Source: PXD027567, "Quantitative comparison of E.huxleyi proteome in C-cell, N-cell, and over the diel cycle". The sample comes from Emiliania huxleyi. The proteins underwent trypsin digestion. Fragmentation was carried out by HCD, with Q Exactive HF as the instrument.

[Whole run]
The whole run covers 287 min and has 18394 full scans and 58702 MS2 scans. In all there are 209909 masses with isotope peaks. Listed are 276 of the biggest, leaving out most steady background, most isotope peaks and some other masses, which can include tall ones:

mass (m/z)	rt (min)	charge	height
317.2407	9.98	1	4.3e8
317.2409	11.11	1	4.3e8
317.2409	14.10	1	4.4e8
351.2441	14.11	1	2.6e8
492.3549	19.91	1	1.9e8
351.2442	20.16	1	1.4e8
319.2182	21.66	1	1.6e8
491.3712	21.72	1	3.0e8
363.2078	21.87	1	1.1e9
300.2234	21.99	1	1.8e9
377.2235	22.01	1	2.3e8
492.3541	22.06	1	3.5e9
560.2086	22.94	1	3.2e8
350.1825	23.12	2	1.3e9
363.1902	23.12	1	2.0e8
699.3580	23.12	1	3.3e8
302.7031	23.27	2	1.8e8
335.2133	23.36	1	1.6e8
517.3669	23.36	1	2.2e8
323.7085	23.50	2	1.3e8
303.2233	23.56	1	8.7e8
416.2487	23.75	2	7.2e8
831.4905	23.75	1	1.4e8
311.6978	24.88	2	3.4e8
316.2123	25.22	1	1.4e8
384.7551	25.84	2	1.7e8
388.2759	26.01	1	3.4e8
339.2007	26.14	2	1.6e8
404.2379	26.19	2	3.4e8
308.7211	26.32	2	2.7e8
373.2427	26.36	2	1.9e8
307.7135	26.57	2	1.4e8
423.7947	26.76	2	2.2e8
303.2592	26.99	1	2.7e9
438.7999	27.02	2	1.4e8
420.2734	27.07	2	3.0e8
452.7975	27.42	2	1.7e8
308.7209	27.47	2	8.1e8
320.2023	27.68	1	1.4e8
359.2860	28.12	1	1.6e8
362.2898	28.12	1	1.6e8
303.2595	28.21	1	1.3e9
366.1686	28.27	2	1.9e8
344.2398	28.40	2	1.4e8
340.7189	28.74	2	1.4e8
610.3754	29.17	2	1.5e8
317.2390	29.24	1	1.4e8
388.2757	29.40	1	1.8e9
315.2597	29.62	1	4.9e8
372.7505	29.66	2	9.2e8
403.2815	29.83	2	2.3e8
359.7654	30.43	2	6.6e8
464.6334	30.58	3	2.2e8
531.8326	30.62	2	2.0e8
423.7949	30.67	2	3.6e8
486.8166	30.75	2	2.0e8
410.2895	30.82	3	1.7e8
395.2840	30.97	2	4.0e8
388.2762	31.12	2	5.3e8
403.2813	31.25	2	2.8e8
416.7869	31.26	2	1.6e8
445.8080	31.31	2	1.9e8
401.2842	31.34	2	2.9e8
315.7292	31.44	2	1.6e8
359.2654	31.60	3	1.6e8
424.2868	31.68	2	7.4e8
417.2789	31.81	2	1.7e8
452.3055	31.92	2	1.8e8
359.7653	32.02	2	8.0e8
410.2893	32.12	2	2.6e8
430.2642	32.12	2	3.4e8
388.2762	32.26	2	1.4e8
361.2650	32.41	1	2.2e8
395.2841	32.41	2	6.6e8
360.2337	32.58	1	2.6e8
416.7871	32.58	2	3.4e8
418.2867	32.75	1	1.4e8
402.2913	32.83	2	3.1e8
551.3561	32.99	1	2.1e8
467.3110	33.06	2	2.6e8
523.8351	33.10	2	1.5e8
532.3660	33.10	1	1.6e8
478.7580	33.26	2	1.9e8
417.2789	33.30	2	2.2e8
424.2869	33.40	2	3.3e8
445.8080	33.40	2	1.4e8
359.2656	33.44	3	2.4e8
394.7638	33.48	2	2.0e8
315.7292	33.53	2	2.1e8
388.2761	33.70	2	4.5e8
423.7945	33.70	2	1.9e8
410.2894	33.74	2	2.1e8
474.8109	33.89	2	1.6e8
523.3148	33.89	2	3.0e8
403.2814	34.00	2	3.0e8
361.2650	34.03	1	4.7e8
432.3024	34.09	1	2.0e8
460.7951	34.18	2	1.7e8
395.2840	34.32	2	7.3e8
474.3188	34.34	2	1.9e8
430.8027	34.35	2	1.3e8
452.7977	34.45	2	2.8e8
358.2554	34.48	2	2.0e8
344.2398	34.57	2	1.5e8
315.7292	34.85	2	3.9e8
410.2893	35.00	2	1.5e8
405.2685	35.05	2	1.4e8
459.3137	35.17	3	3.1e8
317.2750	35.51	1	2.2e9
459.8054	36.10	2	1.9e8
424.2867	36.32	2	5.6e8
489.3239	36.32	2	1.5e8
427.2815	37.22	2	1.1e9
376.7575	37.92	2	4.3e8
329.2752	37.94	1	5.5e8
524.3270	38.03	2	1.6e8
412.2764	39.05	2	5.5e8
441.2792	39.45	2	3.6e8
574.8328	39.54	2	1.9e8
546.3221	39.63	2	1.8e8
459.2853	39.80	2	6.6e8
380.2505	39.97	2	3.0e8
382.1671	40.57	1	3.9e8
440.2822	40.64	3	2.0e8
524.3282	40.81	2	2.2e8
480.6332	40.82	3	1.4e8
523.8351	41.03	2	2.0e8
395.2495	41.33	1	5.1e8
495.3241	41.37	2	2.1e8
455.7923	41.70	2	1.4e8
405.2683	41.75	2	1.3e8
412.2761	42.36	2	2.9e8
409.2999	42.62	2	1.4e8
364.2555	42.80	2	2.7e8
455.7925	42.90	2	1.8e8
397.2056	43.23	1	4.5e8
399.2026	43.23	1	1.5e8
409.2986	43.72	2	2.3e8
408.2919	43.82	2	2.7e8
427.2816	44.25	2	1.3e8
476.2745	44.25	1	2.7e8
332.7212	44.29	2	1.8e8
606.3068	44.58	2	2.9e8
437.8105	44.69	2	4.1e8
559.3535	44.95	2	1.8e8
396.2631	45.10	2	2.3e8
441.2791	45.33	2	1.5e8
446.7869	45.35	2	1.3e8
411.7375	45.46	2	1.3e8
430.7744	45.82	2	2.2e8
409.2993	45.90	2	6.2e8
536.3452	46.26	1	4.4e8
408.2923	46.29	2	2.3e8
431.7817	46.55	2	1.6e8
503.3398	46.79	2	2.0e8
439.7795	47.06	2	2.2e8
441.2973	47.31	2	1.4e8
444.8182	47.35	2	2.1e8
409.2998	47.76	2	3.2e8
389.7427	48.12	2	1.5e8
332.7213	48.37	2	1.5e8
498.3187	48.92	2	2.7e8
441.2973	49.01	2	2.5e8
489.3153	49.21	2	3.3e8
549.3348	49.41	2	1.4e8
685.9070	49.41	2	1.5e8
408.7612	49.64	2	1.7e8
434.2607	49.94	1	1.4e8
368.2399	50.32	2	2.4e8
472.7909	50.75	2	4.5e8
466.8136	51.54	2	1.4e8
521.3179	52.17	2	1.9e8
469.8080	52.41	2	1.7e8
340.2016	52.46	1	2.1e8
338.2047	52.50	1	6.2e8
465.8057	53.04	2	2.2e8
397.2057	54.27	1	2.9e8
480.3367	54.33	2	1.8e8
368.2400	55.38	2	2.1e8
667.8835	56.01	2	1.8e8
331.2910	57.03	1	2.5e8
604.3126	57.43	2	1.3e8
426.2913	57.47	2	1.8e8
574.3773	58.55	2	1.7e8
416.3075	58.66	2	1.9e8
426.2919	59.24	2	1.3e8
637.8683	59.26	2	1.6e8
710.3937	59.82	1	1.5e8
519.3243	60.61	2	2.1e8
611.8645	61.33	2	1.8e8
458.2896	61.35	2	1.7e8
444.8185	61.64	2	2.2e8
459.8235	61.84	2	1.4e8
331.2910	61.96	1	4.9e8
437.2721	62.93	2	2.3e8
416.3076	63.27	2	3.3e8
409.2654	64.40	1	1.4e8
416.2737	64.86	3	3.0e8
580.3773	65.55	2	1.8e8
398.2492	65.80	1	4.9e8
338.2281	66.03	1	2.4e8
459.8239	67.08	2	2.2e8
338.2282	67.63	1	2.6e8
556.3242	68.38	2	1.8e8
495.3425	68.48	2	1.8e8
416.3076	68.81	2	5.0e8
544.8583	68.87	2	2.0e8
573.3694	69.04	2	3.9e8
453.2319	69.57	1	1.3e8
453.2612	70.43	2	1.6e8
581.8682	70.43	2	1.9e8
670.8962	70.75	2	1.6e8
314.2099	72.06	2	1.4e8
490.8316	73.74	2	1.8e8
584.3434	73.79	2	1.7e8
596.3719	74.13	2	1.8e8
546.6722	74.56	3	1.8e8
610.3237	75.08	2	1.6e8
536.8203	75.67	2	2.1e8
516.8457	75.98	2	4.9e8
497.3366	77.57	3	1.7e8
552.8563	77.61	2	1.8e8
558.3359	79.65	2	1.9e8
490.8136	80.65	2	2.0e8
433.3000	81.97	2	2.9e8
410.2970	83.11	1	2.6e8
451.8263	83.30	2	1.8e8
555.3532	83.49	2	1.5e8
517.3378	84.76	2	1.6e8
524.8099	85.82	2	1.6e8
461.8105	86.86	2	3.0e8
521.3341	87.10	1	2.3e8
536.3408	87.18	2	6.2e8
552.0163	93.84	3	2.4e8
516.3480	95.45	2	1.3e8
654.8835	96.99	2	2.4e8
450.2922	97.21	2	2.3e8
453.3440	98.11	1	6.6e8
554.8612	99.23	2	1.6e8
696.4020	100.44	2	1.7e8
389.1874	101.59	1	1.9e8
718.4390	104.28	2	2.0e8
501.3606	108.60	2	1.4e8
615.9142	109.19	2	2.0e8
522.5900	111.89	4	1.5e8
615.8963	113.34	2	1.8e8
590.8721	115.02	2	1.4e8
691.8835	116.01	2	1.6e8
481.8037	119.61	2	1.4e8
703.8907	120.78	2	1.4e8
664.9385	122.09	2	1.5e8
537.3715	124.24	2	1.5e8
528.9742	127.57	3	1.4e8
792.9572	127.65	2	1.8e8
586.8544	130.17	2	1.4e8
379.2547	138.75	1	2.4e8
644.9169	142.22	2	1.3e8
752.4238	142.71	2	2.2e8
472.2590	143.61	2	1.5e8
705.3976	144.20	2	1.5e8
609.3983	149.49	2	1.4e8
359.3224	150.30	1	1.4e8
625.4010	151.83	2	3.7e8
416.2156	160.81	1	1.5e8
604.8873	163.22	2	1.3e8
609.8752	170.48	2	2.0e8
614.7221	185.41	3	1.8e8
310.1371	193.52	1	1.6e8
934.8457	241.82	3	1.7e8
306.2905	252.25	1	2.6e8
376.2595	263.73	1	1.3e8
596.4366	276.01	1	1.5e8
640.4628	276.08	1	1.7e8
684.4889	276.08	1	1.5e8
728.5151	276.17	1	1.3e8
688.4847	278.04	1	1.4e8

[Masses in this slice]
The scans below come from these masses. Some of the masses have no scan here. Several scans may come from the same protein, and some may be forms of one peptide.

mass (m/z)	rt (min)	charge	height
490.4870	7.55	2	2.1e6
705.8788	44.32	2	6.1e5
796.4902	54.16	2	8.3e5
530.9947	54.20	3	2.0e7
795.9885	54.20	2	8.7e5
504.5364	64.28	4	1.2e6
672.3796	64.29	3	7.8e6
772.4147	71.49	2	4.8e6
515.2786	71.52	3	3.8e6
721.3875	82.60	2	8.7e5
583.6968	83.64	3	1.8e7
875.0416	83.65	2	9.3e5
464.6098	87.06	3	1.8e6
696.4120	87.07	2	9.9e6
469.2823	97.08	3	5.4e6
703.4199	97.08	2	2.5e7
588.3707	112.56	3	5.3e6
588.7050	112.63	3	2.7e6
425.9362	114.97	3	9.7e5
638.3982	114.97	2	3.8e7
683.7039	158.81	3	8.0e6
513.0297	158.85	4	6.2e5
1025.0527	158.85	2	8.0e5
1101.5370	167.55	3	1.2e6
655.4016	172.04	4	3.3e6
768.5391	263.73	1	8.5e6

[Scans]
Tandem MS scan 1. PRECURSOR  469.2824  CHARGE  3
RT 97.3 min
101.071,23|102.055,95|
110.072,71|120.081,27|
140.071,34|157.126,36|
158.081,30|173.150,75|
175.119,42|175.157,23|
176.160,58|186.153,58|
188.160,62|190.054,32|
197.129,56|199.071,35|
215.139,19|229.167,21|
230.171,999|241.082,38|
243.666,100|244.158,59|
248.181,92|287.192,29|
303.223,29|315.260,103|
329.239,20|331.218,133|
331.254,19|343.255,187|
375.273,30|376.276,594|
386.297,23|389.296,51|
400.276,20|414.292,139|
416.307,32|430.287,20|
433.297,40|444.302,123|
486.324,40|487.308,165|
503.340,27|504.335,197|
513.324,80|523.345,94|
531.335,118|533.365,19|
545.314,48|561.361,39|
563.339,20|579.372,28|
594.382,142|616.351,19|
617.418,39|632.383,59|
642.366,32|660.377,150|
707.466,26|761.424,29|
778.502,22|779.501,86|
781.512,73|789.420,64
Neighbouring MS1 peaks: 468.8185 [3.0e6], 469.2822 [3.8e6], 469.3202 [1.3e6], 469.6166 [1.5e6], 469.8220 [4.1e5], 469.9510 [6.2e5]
Interpretation: (tmt)-TLSEELQK(tmt)
Probability correct: 0.99
Alternative assignments: none
Peaks accounted for: 101.07 (Q immonium) | 102.06 (E immonium) | 230.17 (intact tag) | 244.16 (y2-NH3++) | 303.22 (a1) | 331.22 (b1) | 376.28 (y1) | 416.31 (a2) | 444.30 (b2) | 486.32 (y2-H2O) | 487.31 (y2-NH3) | 503.34 (a3) | 504.34 (y2) | 513.32 (b3-H2O) | 531.34 (b3) | 617.42 (y3) | 632.38 (a4) | 642.37 (b4-H2O) | 660.38 (b4) | 761.42 (a5) | 789.42 (b5)

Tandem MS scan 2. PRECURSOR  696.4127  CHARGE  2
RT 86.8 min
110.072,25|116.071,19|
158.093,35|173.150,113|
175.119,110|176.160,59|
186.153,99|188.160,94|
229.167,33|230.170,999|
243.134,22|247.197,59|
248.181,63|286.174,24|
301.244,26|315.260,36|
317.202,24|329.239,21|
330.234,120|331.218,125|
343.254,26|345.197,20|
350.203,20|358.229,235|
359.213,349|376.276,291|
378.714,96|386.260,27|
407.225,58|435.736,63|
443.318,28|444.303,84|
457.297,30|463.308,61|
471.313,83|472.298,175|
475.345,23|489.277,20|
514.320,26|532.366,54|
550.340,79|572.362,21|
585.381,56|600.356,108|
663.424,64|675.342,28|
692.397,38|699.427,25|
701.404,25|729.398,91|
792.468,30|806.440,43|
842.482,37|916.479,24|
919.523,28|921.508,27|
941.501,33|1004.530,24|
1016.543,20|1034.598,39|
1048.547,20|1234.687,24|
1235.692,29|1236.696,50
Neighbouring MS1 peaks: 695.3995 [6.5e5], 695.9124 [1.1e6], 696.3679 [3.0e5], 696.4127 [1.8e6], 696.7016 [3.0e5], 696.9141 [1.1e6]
Interpretation: (tmt)-QLEELSSK(tmt)
Probability correct: 0.99
Alternative assignments: none
Peaks accounted for: 230.17 (intact tag) | 330.23 (a1) | 358.23 (b1) | 376.28 (y1) | 443.32 (a2) | 463.31 (y2) | 471.31 (b2) | 550.34 (y3) | 572.36 (a3) | 600.36 (b3) | 663.42 (y4) | 701.40 (a4) | 729.40 (b4) | 792.47 (y5) | 842.48 (b5) | 921.51 (y6) | 1016.54 (b7) | 1034.60 (y7)
Probably mixed in: (tmt)-GVAGGQGGGAVSAAAAGESLGGR [z=3] - 175.12 (y1) | 386.26 (b2) | 457.30 (b3) | 489.28 (y5) | 514.32 (b4) | 675.34 (y7) | 941.50 (b10)

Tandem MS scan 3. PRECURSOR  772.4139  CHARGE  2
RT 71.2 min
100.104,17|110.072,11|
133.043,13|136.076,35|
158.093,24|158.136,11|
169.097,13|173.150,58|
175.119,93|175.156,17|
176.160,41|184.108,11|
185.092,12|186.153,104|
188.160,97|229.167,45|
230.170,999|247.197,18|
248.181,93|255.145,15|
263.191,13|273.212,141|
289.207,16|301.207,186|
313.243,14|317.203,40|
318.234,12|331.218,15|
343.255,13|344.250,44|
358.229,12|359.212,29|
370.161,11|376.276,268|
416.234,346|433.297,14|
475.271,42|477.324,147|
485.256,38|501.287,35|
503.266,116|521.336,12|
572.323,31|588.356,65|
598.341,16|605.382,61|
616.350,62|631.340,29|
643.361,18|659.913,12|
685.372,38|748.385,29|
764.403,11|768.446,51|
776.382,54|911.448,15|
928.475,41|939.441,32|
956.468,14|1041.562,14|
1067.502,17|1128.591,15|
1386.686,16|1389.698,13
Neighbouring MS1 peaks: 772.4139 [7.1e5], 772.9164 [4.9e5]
Interpretation: (tmt)-ADSLC(cam)YQTK(tmt)
Probability correct: 0.99
Alternative assignments: none
Peaks accounted for: 133.04 (C(cam) immonium) | 136.08 (Y immonium) | 230.17 (intact tag) | 273.21 (a1) | 301.21 (b1) | 376.28 (y1) | 416.23 (b2) | 475.27 (a3) | 477.32 (y2) | 485.26 (b3-H2O) | 503.27 (b3) | 588.36 (y3-NH3) | 598.34 (b4-H2O) | 605.38 (y3) | 616.35 (b4) | 748.39 (a5) | 768.45 (y4) | 776.38 (b5) | 911.45 (y5-NH3) | 928.48 (y5) | 939.44 (b6) | 1041.56 (y6) | 1067.50 (b7) | 1128.59 (y7)

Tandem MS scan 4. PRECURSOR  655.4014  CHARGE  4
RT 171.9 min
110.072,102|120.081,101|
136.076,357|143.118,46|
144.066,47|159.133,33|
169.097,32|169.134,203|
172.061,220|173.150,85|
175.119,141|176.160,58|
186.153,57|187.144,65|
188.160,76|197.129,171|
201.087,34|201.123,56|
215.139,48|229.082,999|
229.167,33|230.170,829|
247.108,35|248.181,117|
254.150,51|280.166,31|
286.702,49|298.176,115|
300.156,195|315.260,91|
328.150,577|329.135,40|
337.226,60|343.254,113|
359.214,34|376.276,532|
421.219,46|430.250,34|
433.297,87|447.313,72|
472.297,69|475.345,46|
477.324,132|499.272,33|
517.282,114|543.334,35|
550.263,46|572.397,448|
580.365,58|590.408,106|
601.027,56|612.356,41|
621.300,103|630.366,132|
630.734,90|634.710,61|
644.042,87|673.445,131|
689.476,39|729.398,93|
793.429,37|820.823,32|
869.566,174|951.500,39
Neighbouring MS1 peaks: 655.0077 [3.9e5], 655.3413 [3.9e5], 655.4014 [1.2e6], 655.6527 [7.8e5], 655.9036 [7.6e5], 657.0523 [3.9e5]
Interpretation: (tmt)-LEAADK(tmt)EK(tmt)VEEVLTK(tmt)
Probability correct: 0.99
Alternative assignments: none
Peaks accounted for: 230.17 (intact tag) | 286.70 (y3-H2O++) | 315.26 (a1) | 343.25 (b1) | 376.28 (y1) | 472.30 (b2) | 477.32 (y2) | 543.33 (b3) | 572.40 (y3-H2O) | 590.41 (y3) | 601.03 (b10+++) | 630.73 (y10+++) | 644.04 (b11+++) | 689.48 (y4) | 729.40 (b5)

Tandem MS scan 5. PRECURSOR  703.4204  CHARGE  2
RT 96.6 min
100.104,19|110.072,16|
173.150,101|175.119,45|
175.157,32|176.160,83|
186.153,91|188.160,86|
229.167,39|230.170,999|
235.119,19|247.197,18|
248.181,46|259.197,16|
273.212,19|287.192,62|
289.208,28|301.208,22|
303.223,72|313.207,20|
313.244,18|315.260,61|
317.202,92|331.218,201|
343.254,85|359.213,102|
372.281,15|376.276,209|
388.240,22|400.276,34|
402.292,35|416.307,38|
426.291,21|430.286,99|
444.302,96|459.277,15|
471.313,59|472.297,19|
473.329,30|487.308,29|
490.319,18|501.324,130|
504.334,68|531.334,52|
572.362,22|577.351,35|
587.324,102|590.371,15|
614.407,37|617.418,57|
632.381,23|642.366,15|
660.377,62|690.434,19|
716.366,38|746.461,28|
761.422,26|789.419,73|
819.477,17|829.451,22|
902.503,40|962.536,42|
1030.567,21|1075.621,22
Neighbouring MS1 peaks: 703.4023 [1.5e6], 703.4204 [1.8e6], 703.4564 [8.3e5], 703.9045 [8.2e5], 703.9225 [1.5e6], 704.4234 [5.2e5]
Same neutral mass as scan 1, in a different charge state. Recurring here: scan 1's b1, b2, b3, b4, b5, y1, y2 and y3.
Interpretation: (tmt)-TLSEELQK(tmt)
Probability correct: 0.99
Alternative assignments: none
Peaks accounted for: 230.17 (intact tag) | 303.22 (a1) | 331.22 (b1) | 376.28 (y1) | 416.31 (a2) | 426.29 (b2-H2O) | 444.30 (b2) | 487.31 (y2-NH3) | 504.33 (y2) | 531.33 (b3) | 617.42 (y3) | 632.38 (a4) | 642.37 (b4-H2O) | 660.38 (b4) | 746.46 (y4) | 761.42 (a5) | 789.42 (b5) | 902.50 (b6) | 962.54 (y6) | 1030.57 (b7) | 1075.62 (y7)
Probably mixed in: (tmt)-ELDELSNK(tmt) [z=2] - 472.30 (b2) | 490.32 (y2) | 577.35 (y3) | 587.32 (b3) | 690.43 (y4) | 716.37 (b4) | 819.48 (y5) | 829.45 (b5)

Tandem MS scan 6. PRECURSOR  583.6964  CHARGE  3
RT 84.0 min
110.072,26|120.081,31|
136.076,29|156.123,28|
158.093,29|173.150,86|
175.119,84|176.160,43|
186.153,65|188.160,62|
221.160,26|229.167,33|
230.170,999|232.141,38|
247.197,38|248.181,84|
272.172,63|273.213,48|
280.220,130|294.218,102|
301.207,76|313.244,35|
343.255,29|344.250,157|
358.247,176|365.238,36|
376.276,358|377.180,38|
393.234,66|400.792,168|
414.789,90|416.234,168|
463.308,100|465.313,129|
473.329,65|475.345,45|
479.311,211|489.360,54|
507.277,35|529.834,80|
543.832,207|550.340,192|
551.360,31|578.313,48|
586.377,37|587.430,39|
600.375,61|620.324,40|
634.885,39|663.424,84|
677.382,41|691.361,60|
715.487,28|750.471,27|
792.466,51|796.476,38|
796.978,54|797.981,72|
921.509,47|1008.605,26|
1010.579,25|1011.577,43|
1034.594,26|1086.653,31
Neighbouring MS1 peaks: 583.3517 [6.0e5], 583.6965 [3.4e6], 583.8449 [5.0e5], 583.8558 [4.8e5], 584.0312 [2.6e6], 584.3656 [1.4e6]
Relative to scan 2, the neutral mass is about 357.26 Da heavier. Shared peaks include that scan's y1, y2, y3, y4, y5, y6 and y7. Moved by the same mass: scan 2's b1 to 715.49 (b2 here), b4 to 1086.65 (b5 here).
Interpretation: (tmt)-K(tmt)QLEELSSK(tmt)
Probability correct: 0.99
Alternative assignments: none
Peaks accounted for: 230.17 (intact tag) | 294.22 (b1++) | 358.25 (b2++) | 376.28 (y1) | 414.79 (b3++) | 463.31 (y2) | 479.31 (b4++) | 543.83 (b5++) | 550.34 (y3) | 587.43 (b1) | 600.38 (b6++) | 634.89 (b7-H2O++) | 663.42 (y4) | 715.49 (b2) | 792.47 (y5) | 921.51 (y6) | 1034.59 (y7) | 1086.65 (b5)

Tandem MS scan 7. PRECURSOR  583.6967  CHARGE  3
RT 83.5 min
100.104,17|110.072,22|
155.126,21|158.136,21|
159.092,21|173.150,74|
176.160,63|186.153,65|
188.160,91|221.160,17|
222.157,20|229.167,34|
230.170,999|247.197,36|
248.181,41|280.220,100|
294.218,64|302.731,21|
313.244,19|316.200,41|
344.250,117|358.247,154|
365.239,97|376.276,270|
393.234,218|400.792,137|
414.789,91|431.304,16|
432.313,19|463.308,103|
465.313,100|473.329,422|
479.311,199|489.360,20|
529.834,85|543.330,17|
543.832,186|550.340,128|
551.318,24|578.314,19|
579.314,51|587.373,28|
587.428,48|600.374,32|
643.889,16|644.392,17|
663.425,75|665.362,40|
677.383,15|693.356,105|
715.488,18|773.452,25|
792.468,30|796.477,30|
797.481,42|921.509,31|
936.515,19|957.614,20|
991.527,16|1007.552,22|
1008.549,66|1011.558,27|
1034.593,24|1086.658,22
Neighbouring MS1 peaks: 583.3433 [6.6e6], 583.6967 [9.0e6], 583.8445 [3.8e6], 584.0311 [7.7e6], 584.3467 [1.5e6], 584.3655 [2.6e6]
The same precursor as scan 6. The peaks in common include scan 6's b6++, y1, y2, y3, y4, y5, y6 and y7.
Interpretation: (tmt)-K(tmt)QLEELSSK(tmt)
Probability correct: 0.99
Alternative assignments: none
Peaks accounted for: 230.17 (intact tag) | 294.22 (b1++) | 358.25 (b2++) | 376.28 (y1) | 414.79 (b3++) | 463.31 (y2) | 479.31 (b4++) | 543.83 (b5++) | 550.34 (y3) | 587.43 (b1) | 600.37 (b6++) | 643.89 (b7++) | 644.39 (b7++ M+1) | 663.43 (y4) | 715.49 (b2) | 792.47 (y5) | 921.51 (y6) | 957.61 (b4) | 1034.59 (y7) | 1086.66 (b5)

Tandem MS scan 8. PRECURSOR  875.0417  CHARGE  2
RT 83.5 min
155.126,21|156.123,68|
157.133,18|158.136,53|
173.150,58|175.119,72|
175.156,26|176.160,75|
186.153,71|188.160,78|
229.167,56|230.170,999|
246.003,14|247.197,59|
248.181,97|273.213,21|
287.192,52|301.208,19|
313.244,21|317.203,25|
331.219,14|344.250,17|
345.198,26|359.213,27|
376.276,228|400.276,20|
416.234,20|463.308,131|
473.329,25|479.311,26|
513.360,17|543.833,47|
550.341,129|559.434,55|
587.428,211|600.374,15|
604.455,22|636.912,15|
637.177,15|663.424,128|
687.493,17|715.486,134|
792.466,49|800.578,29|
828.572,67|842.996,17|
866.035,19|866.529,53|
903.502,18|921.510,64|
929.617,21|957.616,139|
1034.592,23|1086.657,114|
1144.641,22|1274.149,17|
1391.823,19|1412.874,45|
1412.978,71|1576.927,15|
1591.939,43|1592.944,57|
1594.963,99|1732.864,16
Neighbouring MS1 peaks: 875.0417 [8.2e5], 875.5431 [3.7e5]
Same neutral mass as scan 7, at another charge and at about the same time. Shared peaks include that scan's b6++, y1, y2, y3, y4, y5, y6 and y7.
Interpretation: (tmt)-K(tmt)QLEELSSK(tmt)
Probability correct: 0.99
Alternative assignments: none
Peaks accounted for: 230.17 (intact tag) | 376.28 (y1) | 463.31 (y2) | 479.31 (b4++) | 543.83 (b5++) | 550.34 (y3) | 559.43 (a1) | 587.43 (b1) | 600.37 (b6++) | 663.42 (y4) | 687.49 (a2) | 715.49 (b2) | 792.47 (y5) | 800.58 (a3) | 828.57 (b3) | 866.04 (precursor-H2O++) | 866.53 (precursor-NH3++) | 903.50 (y6-H2O) | 921.51 (y6) | 929.62 (a4) | 957.62 (b4) | 1034.59 (y7) | 1086.66 (b5) | 1144.64 (y8-H2O)

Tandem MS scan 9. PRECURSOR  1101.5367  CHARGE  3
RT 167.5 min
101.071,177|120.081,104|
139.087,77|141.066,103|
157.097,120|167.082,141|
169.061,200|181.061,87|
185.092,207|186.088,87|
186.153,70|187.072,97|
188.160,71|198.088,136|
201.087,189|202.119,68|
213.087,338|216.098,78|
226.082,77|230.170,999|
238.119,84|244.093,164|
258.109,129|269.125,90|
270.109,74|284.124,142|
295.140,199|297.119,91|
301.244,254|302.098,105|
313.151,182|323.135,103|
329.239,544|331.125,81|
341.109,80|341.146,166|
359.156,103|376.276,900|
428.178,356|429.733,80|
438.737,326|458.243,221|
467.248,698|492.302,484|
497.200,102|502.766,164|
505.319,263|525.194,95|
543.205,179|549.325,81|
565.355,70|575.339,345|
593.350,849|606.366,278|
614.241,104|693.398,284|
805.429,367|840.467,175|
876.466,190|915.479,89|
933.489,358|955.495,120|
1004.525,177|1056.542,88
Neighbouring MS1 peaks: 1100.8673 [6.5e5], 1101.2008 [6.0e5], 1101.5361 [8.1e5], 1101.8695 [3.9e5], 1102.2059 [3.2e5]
Interpretation: (tmt)-VYTPDAGAEGGAAPSQDDAIETDFSTEK(tmt) at M+2
Probability correct: 0.99
Alternative assignments: none
Peaks accounted for: 101.07 (Q immonium) | 120.08 (F immonium) | 157.10 (internal PS-CO) | 167.08 (internal PS-H2O) | 185.09 (internal PS) | 186.09 (internal GGA) | 187.07 (internal DA) | 198.09 (internal SQ-H2O) | 201.09 (internal AE) | 213.09 (internal PD) | 216.10 (internal SQ) | 230.17 (intact tag) | 244.09 (internal QD) | 258.11 (internal GAE) | 284.12 (internal PDA) | 295.14 (internal PSQ-H2O) | 301.24 (a1) | 302.10 (internal DDA) | 313.15 (internal PSQ) | 329.24 (b1) | 331.13 (internal SQD) | 341.15 (internal PDAG) | 376.28 (y1) | 428.18 (internal PSQD) | 492.30 (b2) | 505.32 (y2) | 543.21 (internal PSQDD) | 565.36 (a3) | 575.34 (b3-H2O) | 593.35 (b3) | 606.37 (y3) | 614.24 (internal PSQDDA) | 693.40 (y4) | 805.43 (b5) | 840.47 (y5) | 876.47 (b6) | 915.48 (b7-H2O) | 933.49 (b7) | 955.50 (y6) | 1004.53 (b8) | 1056.54 (y7)

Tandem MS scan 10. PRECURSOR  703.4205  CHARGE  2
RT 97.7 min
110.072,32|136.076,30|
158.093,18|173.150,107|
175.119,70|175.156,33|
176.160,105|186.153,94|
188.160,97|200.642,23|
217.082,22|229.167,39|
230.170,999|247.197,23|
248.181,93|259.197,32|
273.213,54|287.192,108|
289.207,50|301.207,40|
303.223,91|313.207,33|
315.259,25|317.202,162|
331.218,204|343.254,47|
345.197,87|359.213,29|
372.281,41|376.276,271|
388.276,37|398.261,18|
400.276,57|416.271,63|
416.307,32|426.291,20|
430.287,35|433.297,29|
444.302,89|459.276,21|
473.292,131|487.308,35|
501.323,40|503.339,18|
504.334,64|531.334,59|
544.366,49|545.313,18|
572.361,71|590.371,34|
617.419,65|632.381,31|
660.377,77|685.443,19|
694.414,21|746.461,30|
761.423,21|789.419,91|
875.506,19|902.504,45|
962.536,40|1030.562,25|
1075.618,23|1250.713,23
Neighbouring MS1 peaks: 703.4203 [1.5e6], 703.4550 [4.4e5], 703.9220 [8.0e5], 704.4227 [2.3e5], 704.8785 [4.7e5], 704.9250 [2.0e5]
The same precursor as scan 5. Recurring here: that scan's b6, b7, y1, y2, y3, y4, y6 and y7.
Interpretation: (tmt)-TLSEELQK(tmt)
Probability correct: 0.99
Alternative assignments: none
Peaks accounted for: 230.17 (intact tag) | 303.22 (a1) | 331.22 (b1) | 376.28 (y1) | 416.31 (a2) | 426.29 (b2-H2O) | 444.30 (b2) | 487.31 (y2-NH3) | 503.34 (a3) | 504.33 (y2) | 531.33 (b3) | 617.42 (y3) | 632.38 (a4) | 660.38 (b4) | 694.41 (precursor-H2O++) | 746.46 (y4) | 761.42 (a5) | 789.42 (b5) | 875.51 (y5) | 902.50 (b6) | 962.54 (y6) | 1030.56 (b7) | 1075.62 (y7)

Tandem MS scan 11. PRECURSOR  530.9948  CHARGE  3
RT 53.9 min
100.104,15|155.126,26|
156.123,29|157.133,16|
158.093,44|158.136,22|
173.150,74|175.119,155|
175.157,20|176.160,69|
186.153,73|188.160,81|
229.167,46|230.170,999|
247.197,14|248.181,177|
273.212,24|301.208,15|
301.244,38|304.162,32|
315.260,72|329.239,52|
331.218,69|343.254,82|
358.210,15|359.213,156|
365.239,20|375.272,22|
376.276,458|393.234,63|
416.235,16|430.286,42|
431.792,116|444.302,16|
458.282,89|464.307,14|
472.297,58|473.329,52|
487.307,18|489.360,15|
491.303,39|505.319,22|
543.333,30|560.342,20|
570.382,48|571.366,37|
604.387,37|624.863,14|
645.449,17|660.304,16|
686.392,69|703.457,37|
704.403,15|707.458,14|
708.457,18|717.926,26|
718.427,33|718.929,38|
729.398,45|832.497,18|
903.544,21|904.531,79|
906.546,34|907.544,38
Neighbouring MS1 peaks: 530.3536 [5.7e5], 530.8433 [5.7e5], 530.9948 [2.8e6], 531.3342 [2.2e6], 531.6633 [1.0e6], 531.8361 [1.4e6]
Relative to scan 4, this peptide measures about 1027.61 Da lighter. Shared peaks include that scan's b1, b2, b3, b5 and y1.
Interpretation: (tmt)-LEAADK(tmt)EK(tmt)
Probability correct: 0.99
Alternative assignments: none
Peaks accounted for: 230.17 (intact tag) | 315.26 (a1) | 343.25 (b1) | 376.28 (y1) | 431.79 (y3++) | 444.30 (a2) | 472.30 (b2) | 487.31 (y2-H2O) | 505.32 (y2) | 543.33 (b3) | 560.34 (y6++) | 624.86 (y7++) | 729.40 (b5)

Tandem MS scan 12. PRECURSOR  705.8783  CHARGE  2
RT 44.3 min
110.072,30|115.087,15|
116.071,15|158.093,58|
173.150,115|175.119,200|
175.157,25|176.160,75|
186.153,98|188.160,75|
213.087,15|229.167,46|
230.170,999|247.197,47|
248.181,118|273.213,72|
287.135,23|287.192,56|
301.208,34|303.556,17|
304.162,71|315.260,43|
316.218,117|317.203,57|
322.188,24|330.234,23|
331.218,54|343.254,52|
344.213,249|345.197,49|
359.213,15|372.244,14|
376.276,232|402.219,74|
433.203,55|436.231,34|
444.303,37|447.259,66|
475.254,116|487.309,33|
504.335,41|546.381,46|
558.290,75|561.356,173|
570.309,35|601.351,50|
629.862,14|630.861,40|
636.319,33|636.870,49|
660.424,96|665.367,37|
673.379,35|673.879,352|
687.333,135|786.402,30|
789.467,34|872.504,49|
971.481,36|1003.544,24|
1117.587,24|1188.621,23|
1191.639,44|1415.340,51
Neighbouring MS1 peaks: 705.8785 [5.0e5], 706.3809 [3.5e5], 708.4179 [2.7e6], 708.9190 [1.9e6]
Interpretation: (tmt)-NMM(ox)EVGQK(tmt)
Probability correct: 0.95
Alternative assignments: none
Peaks accounted for: 230.17 (intact tag) | 316.22 (a1) | 344.21 (b1) | 376.28 (y1) | 447.26 (a2) | 475.25 (b2) | 487.31 (y2-NH3) | 504.34 (y2) | 558.29 (b3-CH4SO) | 561.36 (y3) | 660.42 (y4) | 673.88 (precursor-CH4SO++) | 687.33 (b4-CH4SO) | 786.40 (b5-CH4SO) | 789.47 (y5) | 872.50 (y6-CH4SO) | 971.48 (b7-CH4SO) | 1003.54 (y7-CH4SO)

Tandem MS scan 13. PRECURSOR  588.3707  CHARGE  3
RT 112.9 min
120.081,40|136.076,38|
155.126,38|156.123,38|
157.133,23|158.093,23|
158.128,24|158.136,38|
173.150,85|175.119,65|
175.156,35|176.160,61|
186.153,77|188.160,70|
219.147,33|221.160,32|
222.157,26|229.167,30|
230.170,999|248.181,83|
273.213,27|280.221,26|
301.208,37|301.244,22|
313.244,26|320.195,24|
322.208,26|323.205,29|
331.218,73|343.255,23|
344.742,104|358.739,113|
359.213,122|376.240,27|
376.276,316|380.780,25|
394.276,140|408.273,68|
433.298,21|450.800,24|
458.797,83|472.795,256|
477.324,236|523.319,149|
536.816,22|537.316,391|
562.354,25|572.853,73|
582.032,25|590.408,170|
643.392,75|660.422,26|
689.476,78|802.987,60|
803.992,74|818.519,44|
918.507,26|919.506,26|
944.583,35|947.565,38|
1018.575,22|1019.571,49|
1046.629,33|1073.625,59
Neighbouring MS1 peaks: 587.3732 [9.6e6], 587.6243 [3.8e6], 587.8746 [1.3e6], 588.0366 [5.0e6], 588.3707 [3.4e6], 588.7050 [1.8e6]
Interpretation: (tmt)-EK(tmt)VEEVLTK(tmt) at M+1
Probability correct: 0.99
Alternative assignments: none
Peaks accounted for: 230.17 (intact tag) | 331.22 (a1) | 358.74 (b2++) | 359.21 (b1) | 376.28 (y1) | 408.27 (b3++) | 472.80 (b4++) | 477.32 (y2) | 537.32 (b5++) | 582.03 (precursor-H2O+++) | 590.41 (y3) | 643.39 (b7++) | 689.48 (y4) | 818.52 (y5) | 944.58 (b4) | 947.57 (y6) | 1046.63 (y7) | 1073.63 (b5)

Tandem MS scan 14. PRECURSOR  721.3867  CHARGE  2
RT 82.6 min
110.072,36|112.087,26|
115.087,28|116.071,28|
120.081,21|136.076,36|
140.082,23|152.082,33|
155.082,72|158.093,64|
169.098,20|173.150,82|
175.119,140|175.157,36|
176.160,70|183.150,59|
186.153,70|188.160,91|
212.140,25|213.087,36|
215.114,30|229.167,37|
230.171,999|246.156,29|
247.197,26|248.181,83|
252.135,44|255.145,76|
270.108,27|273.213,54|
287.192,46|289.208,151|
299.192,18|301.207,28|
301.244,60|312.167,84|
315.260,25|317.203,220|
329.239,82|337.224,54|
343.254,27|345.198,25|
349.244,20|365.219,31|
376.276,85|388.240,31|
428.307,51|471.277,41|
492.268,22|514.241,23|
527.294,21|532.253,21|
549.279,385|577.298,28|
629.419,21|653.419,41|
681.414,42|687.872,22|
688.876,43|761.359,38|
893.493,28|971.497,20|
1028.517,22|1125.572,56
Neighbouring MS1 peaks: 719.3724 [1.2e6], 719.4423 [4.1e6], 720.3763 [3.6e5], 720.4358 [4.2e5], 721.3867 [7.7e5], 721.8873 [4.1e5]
Interpretation: (tmt)-SPGPLPDGYGPR
Probability correct: 0.99
Alternative assignments: none
Peaks accounted for: 112.09 (R-NH3 immonium) | 136.08 (Y immonium) | 158.09 (y1-NH3) | 175.12 (y1) | 230.17 (intact tag) | 252.14 (internal PGP) | 255.15 (y2-NH3) | 270.11 (internal PDG) | 289.21 (a1) | 312.17 (y3-NH3) | 317.20 (b1) | 365.22 (internal PGPL) | 471.28 (b3) | 532.25 (y5-NH3) | 549.28 (y5) | 577.30 (internal PGPLPD) | 653.42 (a5) | 681.41 (b5) | 761.36 (y7) | 893.49 (b7) | 971.50 (y9) | 1028.52 (y10) | 1125.57 (y11)

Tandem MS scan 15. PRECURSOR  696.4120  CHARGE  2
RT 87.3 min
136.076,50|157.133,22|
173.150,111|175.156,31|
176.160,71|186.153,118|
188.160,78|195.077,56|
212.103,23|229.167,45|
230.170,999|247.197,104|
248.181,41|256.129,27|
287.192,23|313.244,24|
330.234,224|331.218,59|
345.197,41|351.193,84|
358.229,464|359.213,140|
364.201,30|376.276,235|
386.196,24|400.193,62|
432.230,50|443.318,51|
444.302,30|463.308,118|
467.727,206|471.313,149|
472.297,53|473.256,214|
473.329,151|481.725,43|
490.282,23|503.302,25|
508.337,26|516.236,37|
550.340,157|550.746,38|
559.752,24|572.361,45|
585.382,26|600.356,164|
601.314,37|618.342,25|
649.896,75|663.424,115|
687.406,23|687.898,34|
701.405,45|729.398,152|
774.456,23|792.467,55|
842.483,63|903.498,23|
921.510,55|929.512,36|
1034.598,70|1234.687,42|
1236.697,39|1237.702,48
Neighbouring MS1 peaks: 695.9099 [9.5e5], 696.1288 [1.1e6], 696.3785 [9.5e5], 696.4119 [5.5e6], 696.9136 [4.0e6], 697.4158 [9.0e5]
The same precursor as scan 2. Shared peaks include scan 2's b5, y1, y2, y3, y4, y5, y6 and y7.
Interpretation: (tmt)-QLEELSSK(tmt)
Probability correct: 0.99
Alternative assignments: none
Peaks accounted for: 230.17 (intact tag) | 330.23 (a1) | 358.23 (b1) | 376.28 (y1) | 443.32 (a2) | 463.31 (y2) | 471.31 (b2) | 550.34 (y3) | 572.36 (a3) | 600.36 (b3) | 663.42 (y4) | 687.41 (precursor-H2O++) | 687.90 (precursor-NH3++) | 701.41 (a4) | 729.40 (b4) | 774.46 (y5-H2O) | 792.47 (y5) | 842.48 (b5) | 903.50 (y6-H2O) | 921.51 (y6) | 929.51 (b6) | 1034.60 (y7)

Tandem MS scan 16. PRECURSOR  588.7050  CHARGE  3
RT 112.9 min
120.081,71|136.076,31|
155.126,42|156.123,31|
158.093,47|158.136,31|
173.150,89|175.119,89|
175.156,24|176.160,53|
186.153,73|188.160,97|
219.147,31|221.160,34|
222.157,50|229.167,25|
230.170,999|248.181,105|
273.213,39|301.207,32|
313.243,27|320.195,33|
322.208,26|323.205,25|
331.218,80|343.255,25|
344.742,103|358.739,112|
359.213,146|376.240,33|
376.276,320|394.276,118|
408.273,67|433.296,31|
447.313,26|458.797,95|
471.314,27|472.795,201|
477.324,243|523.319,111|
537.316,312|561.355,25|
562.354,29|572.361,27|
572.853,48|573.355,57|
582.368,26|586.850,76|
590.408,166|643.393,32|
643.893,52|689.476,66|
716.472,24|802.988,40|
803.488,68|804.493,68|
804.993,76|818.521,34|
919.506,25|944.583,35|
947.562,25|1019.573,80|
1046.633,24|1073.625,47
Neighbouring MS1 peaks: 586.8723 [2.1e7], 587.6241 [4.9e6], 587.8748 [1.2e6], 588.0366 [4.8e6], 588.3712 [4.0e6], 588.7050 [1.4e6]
Interpretation: (tmt)-EK(tmt)VEEVLTK(tmt) at M+2
Probability correct: 0.99
Alternative assignments: none
Peaks accounted for: 230.17 (intact tag) | 331.22 (a1) | 358.74 (b2++) | 359.21 (b1) | 376.28 (y1) | 408.27 (b3++) | 472.80 (b4++) | 477.32 (y2) | 537.32 (b5++) | 586.85 (b6++) | 590.41 (y3) | 643.39 (b7++) | 643.89 (b7++ M+1) | 689.48 (y4) | 716.47 (b2) | 818.52 (y5) | 944.58 (b4) | 947.56 (y6) | 1046.63 (y7) | 1073.63 (b5)

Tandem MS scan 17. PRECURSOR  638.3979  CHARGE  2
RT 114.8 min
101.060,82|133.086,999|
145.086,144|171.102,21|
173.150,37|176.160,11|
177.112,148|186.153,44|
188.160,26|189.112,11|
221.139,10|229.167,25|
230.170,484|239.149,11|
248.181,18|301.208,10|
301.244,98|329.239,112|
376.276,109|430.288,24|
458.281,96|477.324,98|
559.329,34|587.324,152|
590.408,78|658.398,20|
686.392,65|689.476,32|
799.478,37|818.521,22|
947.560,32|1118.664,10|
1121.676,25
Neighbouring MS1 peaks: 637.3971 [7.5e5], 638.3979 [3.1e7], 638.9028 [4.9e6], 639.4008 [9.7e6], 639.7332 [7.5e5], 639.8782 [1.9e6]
Against scan 4, the neutral mass is about 1342.80 Da lighter. Shared peaks include that scan's y1, y2, y3 and y4.
Interpretation: (tmt)-VEEVLTK(tmt)
Probability correct: 0.90
Alternative assignments: none
Peaks accounted for: 230.17 (intact tag) | 301.24 (a1) | 329.24 (b1) | 376.28 (y1) | 430.29 (a2) | 458.28 (b2) | 477.32 (y2) | 559.33 (a3) | 587.32 (b3) | 590.41 (y3) | 658.40 (a4) | 686.39 (b4) | 689.48 (y4) | 799.48 (b5) | 818.52 (y5) | 947.56 (y6)

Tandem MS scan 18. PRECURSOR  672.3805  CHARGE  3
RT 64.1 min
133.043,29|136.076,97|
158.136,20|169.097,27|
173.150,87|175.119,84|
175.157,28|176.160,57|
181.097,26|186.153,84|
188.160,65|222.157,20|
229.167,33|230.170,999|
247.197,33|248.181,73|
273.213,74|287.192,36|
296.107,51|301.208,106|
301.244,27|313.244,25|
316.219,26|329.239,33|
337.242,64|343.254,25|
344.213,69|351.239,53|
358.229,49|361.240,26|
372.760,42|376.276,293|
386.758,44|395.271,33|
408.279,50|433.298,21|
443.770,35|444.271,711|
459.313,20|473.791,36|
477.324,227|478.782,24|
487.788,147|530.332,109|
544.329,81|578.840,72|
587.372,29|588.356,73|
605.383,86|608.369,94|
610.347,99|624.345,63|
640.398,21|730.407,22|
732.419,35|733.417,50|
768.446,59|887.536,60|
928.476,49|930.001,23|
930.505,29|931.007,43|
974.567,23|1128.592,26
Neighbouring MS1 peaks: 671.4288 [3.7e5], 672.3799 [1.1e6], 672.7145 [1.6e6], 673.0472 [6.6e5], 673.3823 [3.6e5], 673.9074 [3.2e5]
Against scan 3, the neutral mass is about 471.31 Da heavier. Shared peaks include scan 3's y1, y2, y3, y4, y5 and y7. Shifted by that mass: scan 3's b2 to 887.54 (b4 here), b3 to 974.57 (b5 here).
Interpretation: (tmt)-NK(tmt)ADSLC(cam)YQTK(tmt)
Probability correct: 0.99
Alternative assignments: none
Peaks accounted for: 133.04 (C(cam) immonium) | 136.08 (Y immonium) | 230.17 (intact tag) | 316.22 (a1) | 344.21 (b1) | 351.24 (b2++) | 376.28 (y1) | 386.76 (b3++) | 444.27 (b4++) | 459.31 (y2-H2O) | 477.32 (y2) | 478.78 (b5-H2O++) | 487.79 (b5++) | 544.33 (b6++) | 587.37 (y3-H2O) | 588.36 (y3-NH3) | 605.38 (y3) | 624.35 (b7++) | 768.45 (y4) | 887.54 (b4) | 928.48 (y5) | 974.57 (b5) | 1128.59 (y7)

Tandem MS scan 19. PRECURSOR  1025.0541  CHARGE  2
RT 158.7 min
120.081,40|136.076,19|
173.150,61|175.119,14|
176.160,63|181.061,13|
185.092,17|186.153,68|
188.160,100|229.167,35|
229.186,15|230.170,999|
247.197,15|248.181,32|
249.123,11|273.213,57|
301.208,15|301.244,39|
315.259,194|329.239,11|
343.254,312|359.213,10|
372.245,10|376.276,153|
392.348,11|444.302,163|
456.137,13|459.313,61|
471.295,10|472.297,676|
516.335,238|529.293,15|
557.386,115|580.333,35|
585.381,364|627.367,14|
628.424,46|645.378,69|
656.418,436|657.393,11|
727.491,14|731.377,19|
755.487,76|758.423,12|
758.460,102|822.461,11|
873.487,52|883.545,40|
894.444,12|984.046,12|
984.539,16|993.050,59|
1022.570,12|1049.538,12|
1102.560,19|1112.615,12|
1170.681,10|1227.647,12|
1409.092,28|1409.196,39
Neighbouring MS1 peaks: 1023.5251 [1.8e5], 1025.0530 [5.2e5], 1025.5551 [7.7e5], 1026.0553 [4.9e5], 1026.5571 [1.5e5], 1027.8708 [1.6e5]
Interpretation: (tmt)-LELAVQNDDLEGM(ox)K(tmt)
Probability correct: 0.99
Alternative assignments: none
Peaks accounted for: 230.17 (intact tag) | 315.26 (a1) | 343.25 (b1) | 376.28 (y1) | 444.30 (a2) | 459.31 (y2-CH4SO) | 472.30 (b2) | 516.34 (y3-CH4SO) | 557.39 (a3) | 580.33 (y3) | 585.38 (b3) | 628.42 (a4) | 645.38 (y4-CH4SO) | 656.42 (b4) | 727.49 (a5) | 755.49 (b5) | 758.46 (y5-CH4SO) | 822.46 (y5) | 873.49 (y6-CH4SO) | 883.55 (b6) | 993.05 (precursor-CH4SO++) | 1102.56 (y8-CH4SO) | 1112.62 (b8) | 1227.65 (b9)

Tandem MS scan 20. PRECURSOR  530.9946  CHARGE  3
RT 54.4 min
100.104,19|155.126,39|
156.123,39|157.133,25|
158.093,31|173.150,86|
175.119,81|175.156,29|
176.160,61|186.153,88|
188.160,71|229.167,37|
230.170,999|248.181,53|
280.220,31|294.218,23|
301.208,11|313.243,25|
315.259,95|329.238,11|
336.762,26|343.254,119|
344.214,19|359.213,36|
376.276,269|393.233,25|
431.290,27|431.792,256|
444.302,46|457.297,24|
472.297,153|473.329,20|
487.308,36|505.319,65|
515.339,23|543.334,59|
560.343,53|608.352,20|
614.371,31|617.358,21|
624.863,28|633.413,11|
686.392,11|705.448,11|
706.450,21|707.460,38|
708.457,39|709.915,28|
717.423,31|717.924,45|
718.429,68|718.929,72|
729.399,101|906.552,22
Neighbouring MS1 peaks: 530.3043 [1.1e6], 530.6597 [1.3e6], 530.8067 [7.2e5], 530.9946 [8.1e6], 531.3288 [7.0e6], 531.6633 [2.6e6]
Same precursor as scan 11. Recurring here: that scan's b2, b3, b5, y1, y2, y3++, y6++ and y7++.
Interpretation: (tmt)-LEAADK(tmt)EK(tmt)
Probability correct: 0.99
Alternative assignments: none
Peaks accounted for: 230.17 (intact tag) | 315.26 (a1) | 343.25 (b1) | 376.28 (y1) | 431.79 (y3++) | 444.30 (a2) | 472.30 (b2) | 487.31 (y2-H2O) | 505.32 (y2) | 515.34 (a3) | 543.33 (b3) | 560.34 (y6++) | 608.35 (b7++) | 614.37 (b4) | 624.86 (y7++) | 729.40 (b5)

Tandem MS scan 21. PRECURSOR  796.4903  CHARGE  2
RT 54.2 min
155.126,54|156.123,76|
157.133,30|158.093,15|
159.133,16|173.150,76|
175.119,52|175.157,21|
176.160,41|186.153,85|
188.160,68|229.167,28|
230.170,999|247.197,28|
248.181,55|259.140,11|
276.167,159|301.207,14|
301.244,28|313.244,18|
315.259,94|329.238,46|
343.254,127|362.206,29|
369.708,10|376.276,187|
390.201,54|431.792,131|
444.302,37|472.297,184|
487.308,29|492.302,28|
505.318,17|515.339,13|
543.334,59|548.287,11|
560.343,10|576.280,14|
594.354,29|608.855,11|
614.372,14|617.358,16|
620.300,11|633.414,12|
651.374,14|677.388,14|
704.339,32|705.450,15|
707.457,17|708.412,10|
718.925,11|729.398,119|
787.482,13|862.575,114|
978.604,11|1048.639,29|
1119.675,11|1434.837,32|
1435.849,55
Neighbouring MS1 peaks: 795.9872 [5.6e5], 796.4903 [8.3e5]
Interpretation: (tmt)-LEAADK(tmt)EK(tmt) at M+1
Probability correct: 0.99
Alternative assignments: none
Peaks accounted for: 230.17 (intact tag) | 315.26 (a1) | 343.25 (b1) | 376.28 (y1) | 444.30 (a2) | 472.30 (b2) | 487.31 (y2-H2O) | 505.32 (y2) | 515.34 (a3) | 543.33 (b3) | 560.34 (y6++) | 614.37 (b4) | 729.40 (b5) | 862.58 (y3) | 1048.64 (y5) | 1119.68 (y6)

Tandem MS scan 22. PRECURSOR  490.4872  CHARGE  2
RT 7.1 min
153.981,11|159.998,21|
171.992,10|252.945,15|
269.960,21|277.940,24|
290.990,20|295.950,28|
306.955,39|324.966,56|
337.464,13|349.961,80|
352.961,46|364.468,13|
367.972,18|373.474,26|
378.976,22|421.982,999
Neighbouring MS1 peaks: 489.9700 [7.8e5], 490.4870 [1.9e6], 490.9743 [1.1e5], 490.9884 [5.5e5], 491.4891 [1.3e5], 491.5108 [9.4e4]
Interpretation: no peptide assigned

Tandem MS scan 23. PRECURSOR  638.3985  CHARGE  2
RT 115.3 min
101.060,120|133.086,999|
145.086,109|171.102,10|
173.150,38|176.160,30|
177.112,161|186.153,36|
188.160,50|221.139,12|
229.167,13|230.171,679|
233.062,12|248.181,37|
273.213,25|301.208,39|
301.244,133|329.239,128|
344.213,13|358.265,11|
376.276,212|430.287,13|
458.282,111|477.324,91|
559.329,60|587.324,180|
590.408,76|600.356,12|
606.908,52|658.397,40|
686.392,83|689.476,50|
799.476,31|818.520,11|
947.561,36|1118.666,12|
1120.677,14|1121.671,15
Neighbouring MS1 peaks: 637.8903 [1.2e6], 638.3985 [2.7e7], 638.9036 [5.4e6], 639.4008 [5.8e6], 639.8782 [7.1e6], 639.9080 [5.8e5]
Same precursor as scan 17. Recurring here: scan 17's b4, b5, y1, y2, y3, y4, y5 and y6.
Interpretation: (tmt)-VEEVLTK(tmt)
Probability correct: 0.99
Alternative assignments: none
Peaks accounted for: 230.17 (intact tag) | 301.24 (a1) | 329.24 (b1) | 358.27 (y1-H2O) | 376.28 (y1) | 430.29 (a2) | 458.28 (b2) | 477.32 (y2) | 559.33 (a3) | 587.32 (b3) | 590.41 (y3) | 658.40 (a4) | 686.39 (b4) | 689.48 (y4) | 799.48 (b5) | 818.52 (y5) | 947.56 (y6)

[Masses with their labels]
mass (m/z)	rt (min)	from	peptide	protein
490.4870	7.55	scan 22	unknown	-
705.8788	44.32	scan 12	(tmt)-NMM(ox)EVGQK(tmt)	dnaK
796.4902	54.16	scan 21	(tmt)-LEAADK(tmt)EK(tmt) at M+1	dnaK
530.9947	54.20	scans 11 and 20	(tmt)-LEAADK(tmt)EK(tmt)	dnaK
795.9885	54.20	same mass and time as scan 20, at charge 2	(tmt)-LEAADK(tmt)EK(tmt)	dnaK
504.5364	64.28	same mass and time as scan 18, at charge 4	(tmt)-NK(tmt)ADSLC(cam)YQTK(tmt)	dnaK
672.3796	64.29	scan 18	(tmt)-NK(tmt)ADSLC(cam)YQTK(tmt)	dnaK
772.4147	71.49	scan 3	(tmt)-ADSLC(cam)YQTK(tmt)	dnaK
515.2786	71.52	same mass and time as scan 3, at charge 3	(tmt)-ADSLC(cam)YQTK(tmt)	dnaK
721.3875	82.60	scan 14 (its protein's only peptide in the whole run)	(tmt)-SPGPLPDGYGPR	peptidylprolyl isomerase (R1E4Z5) (rests on one peptide)
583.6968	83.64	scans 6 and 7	(tmt)-K(tmt)QLEELSSK(tmt)	dnaK
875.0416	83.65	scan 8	(tmt)-K(tmt)QLEELSSK(tmt)	dnaK
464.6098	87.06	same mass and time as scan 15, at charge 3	(tmt)-QLEELSSK(tmt)	dnaK
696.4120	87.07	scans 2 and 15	(tmt)-QLEELSSK(tmt)	dnaK
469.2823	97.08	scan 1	(tmt)-TLSEELQK(tmt)	dnaK
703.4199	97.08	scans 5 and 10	(tmt)-TLSEELQK(tmt)	dnaK
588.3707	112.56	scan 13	(tmt)-EK(tmt)VEEVLTK(tmt) at M+1	dnaK
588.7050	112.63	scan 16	(tmt)-EK(tmt)VEEVLTK(tmt) at M+2	dnaK
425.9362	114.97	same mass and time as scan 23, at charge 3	(tmt)-VEEVLTK(tmt)	dnaK
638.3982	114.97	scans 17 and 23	(tmt)-VEEVLTK(tmt)	dnaK
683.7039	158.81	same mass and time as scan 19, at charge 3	(tmt)-LELAVQNDDLEGM(ox)K(tmt)	dnaK
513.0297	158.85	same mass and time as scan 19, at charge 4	(tmt)-LELAVQNDDLEGM(ox)K(tmt)	dnaK
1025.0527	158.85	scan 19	(tmt)-LELAVQNDDLEGM(ox)K(tmt)	dnaK
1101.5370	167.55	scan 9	(tmt)-VYTPDAGAEGGAAPSQDDAIETDFSTEK(tmt) at M+2	dnaK
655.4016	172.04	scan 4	(tmt)-LEAADK(tmt)EK(tmt)VEEVLTK(tmt)	dnaK
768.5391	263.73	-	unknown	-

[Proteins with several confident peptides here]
- Scans 1, 2, 3, 4, 5, 6, 7, 8, 9, 10, 11, 12, 13, 15, 16, 17, 18, 19, 20, 21 and 23: 12 peptides of Chaperone protein dnaK (dnaK, Q4G366). These scans cover residues 531-623 of its 623 residues.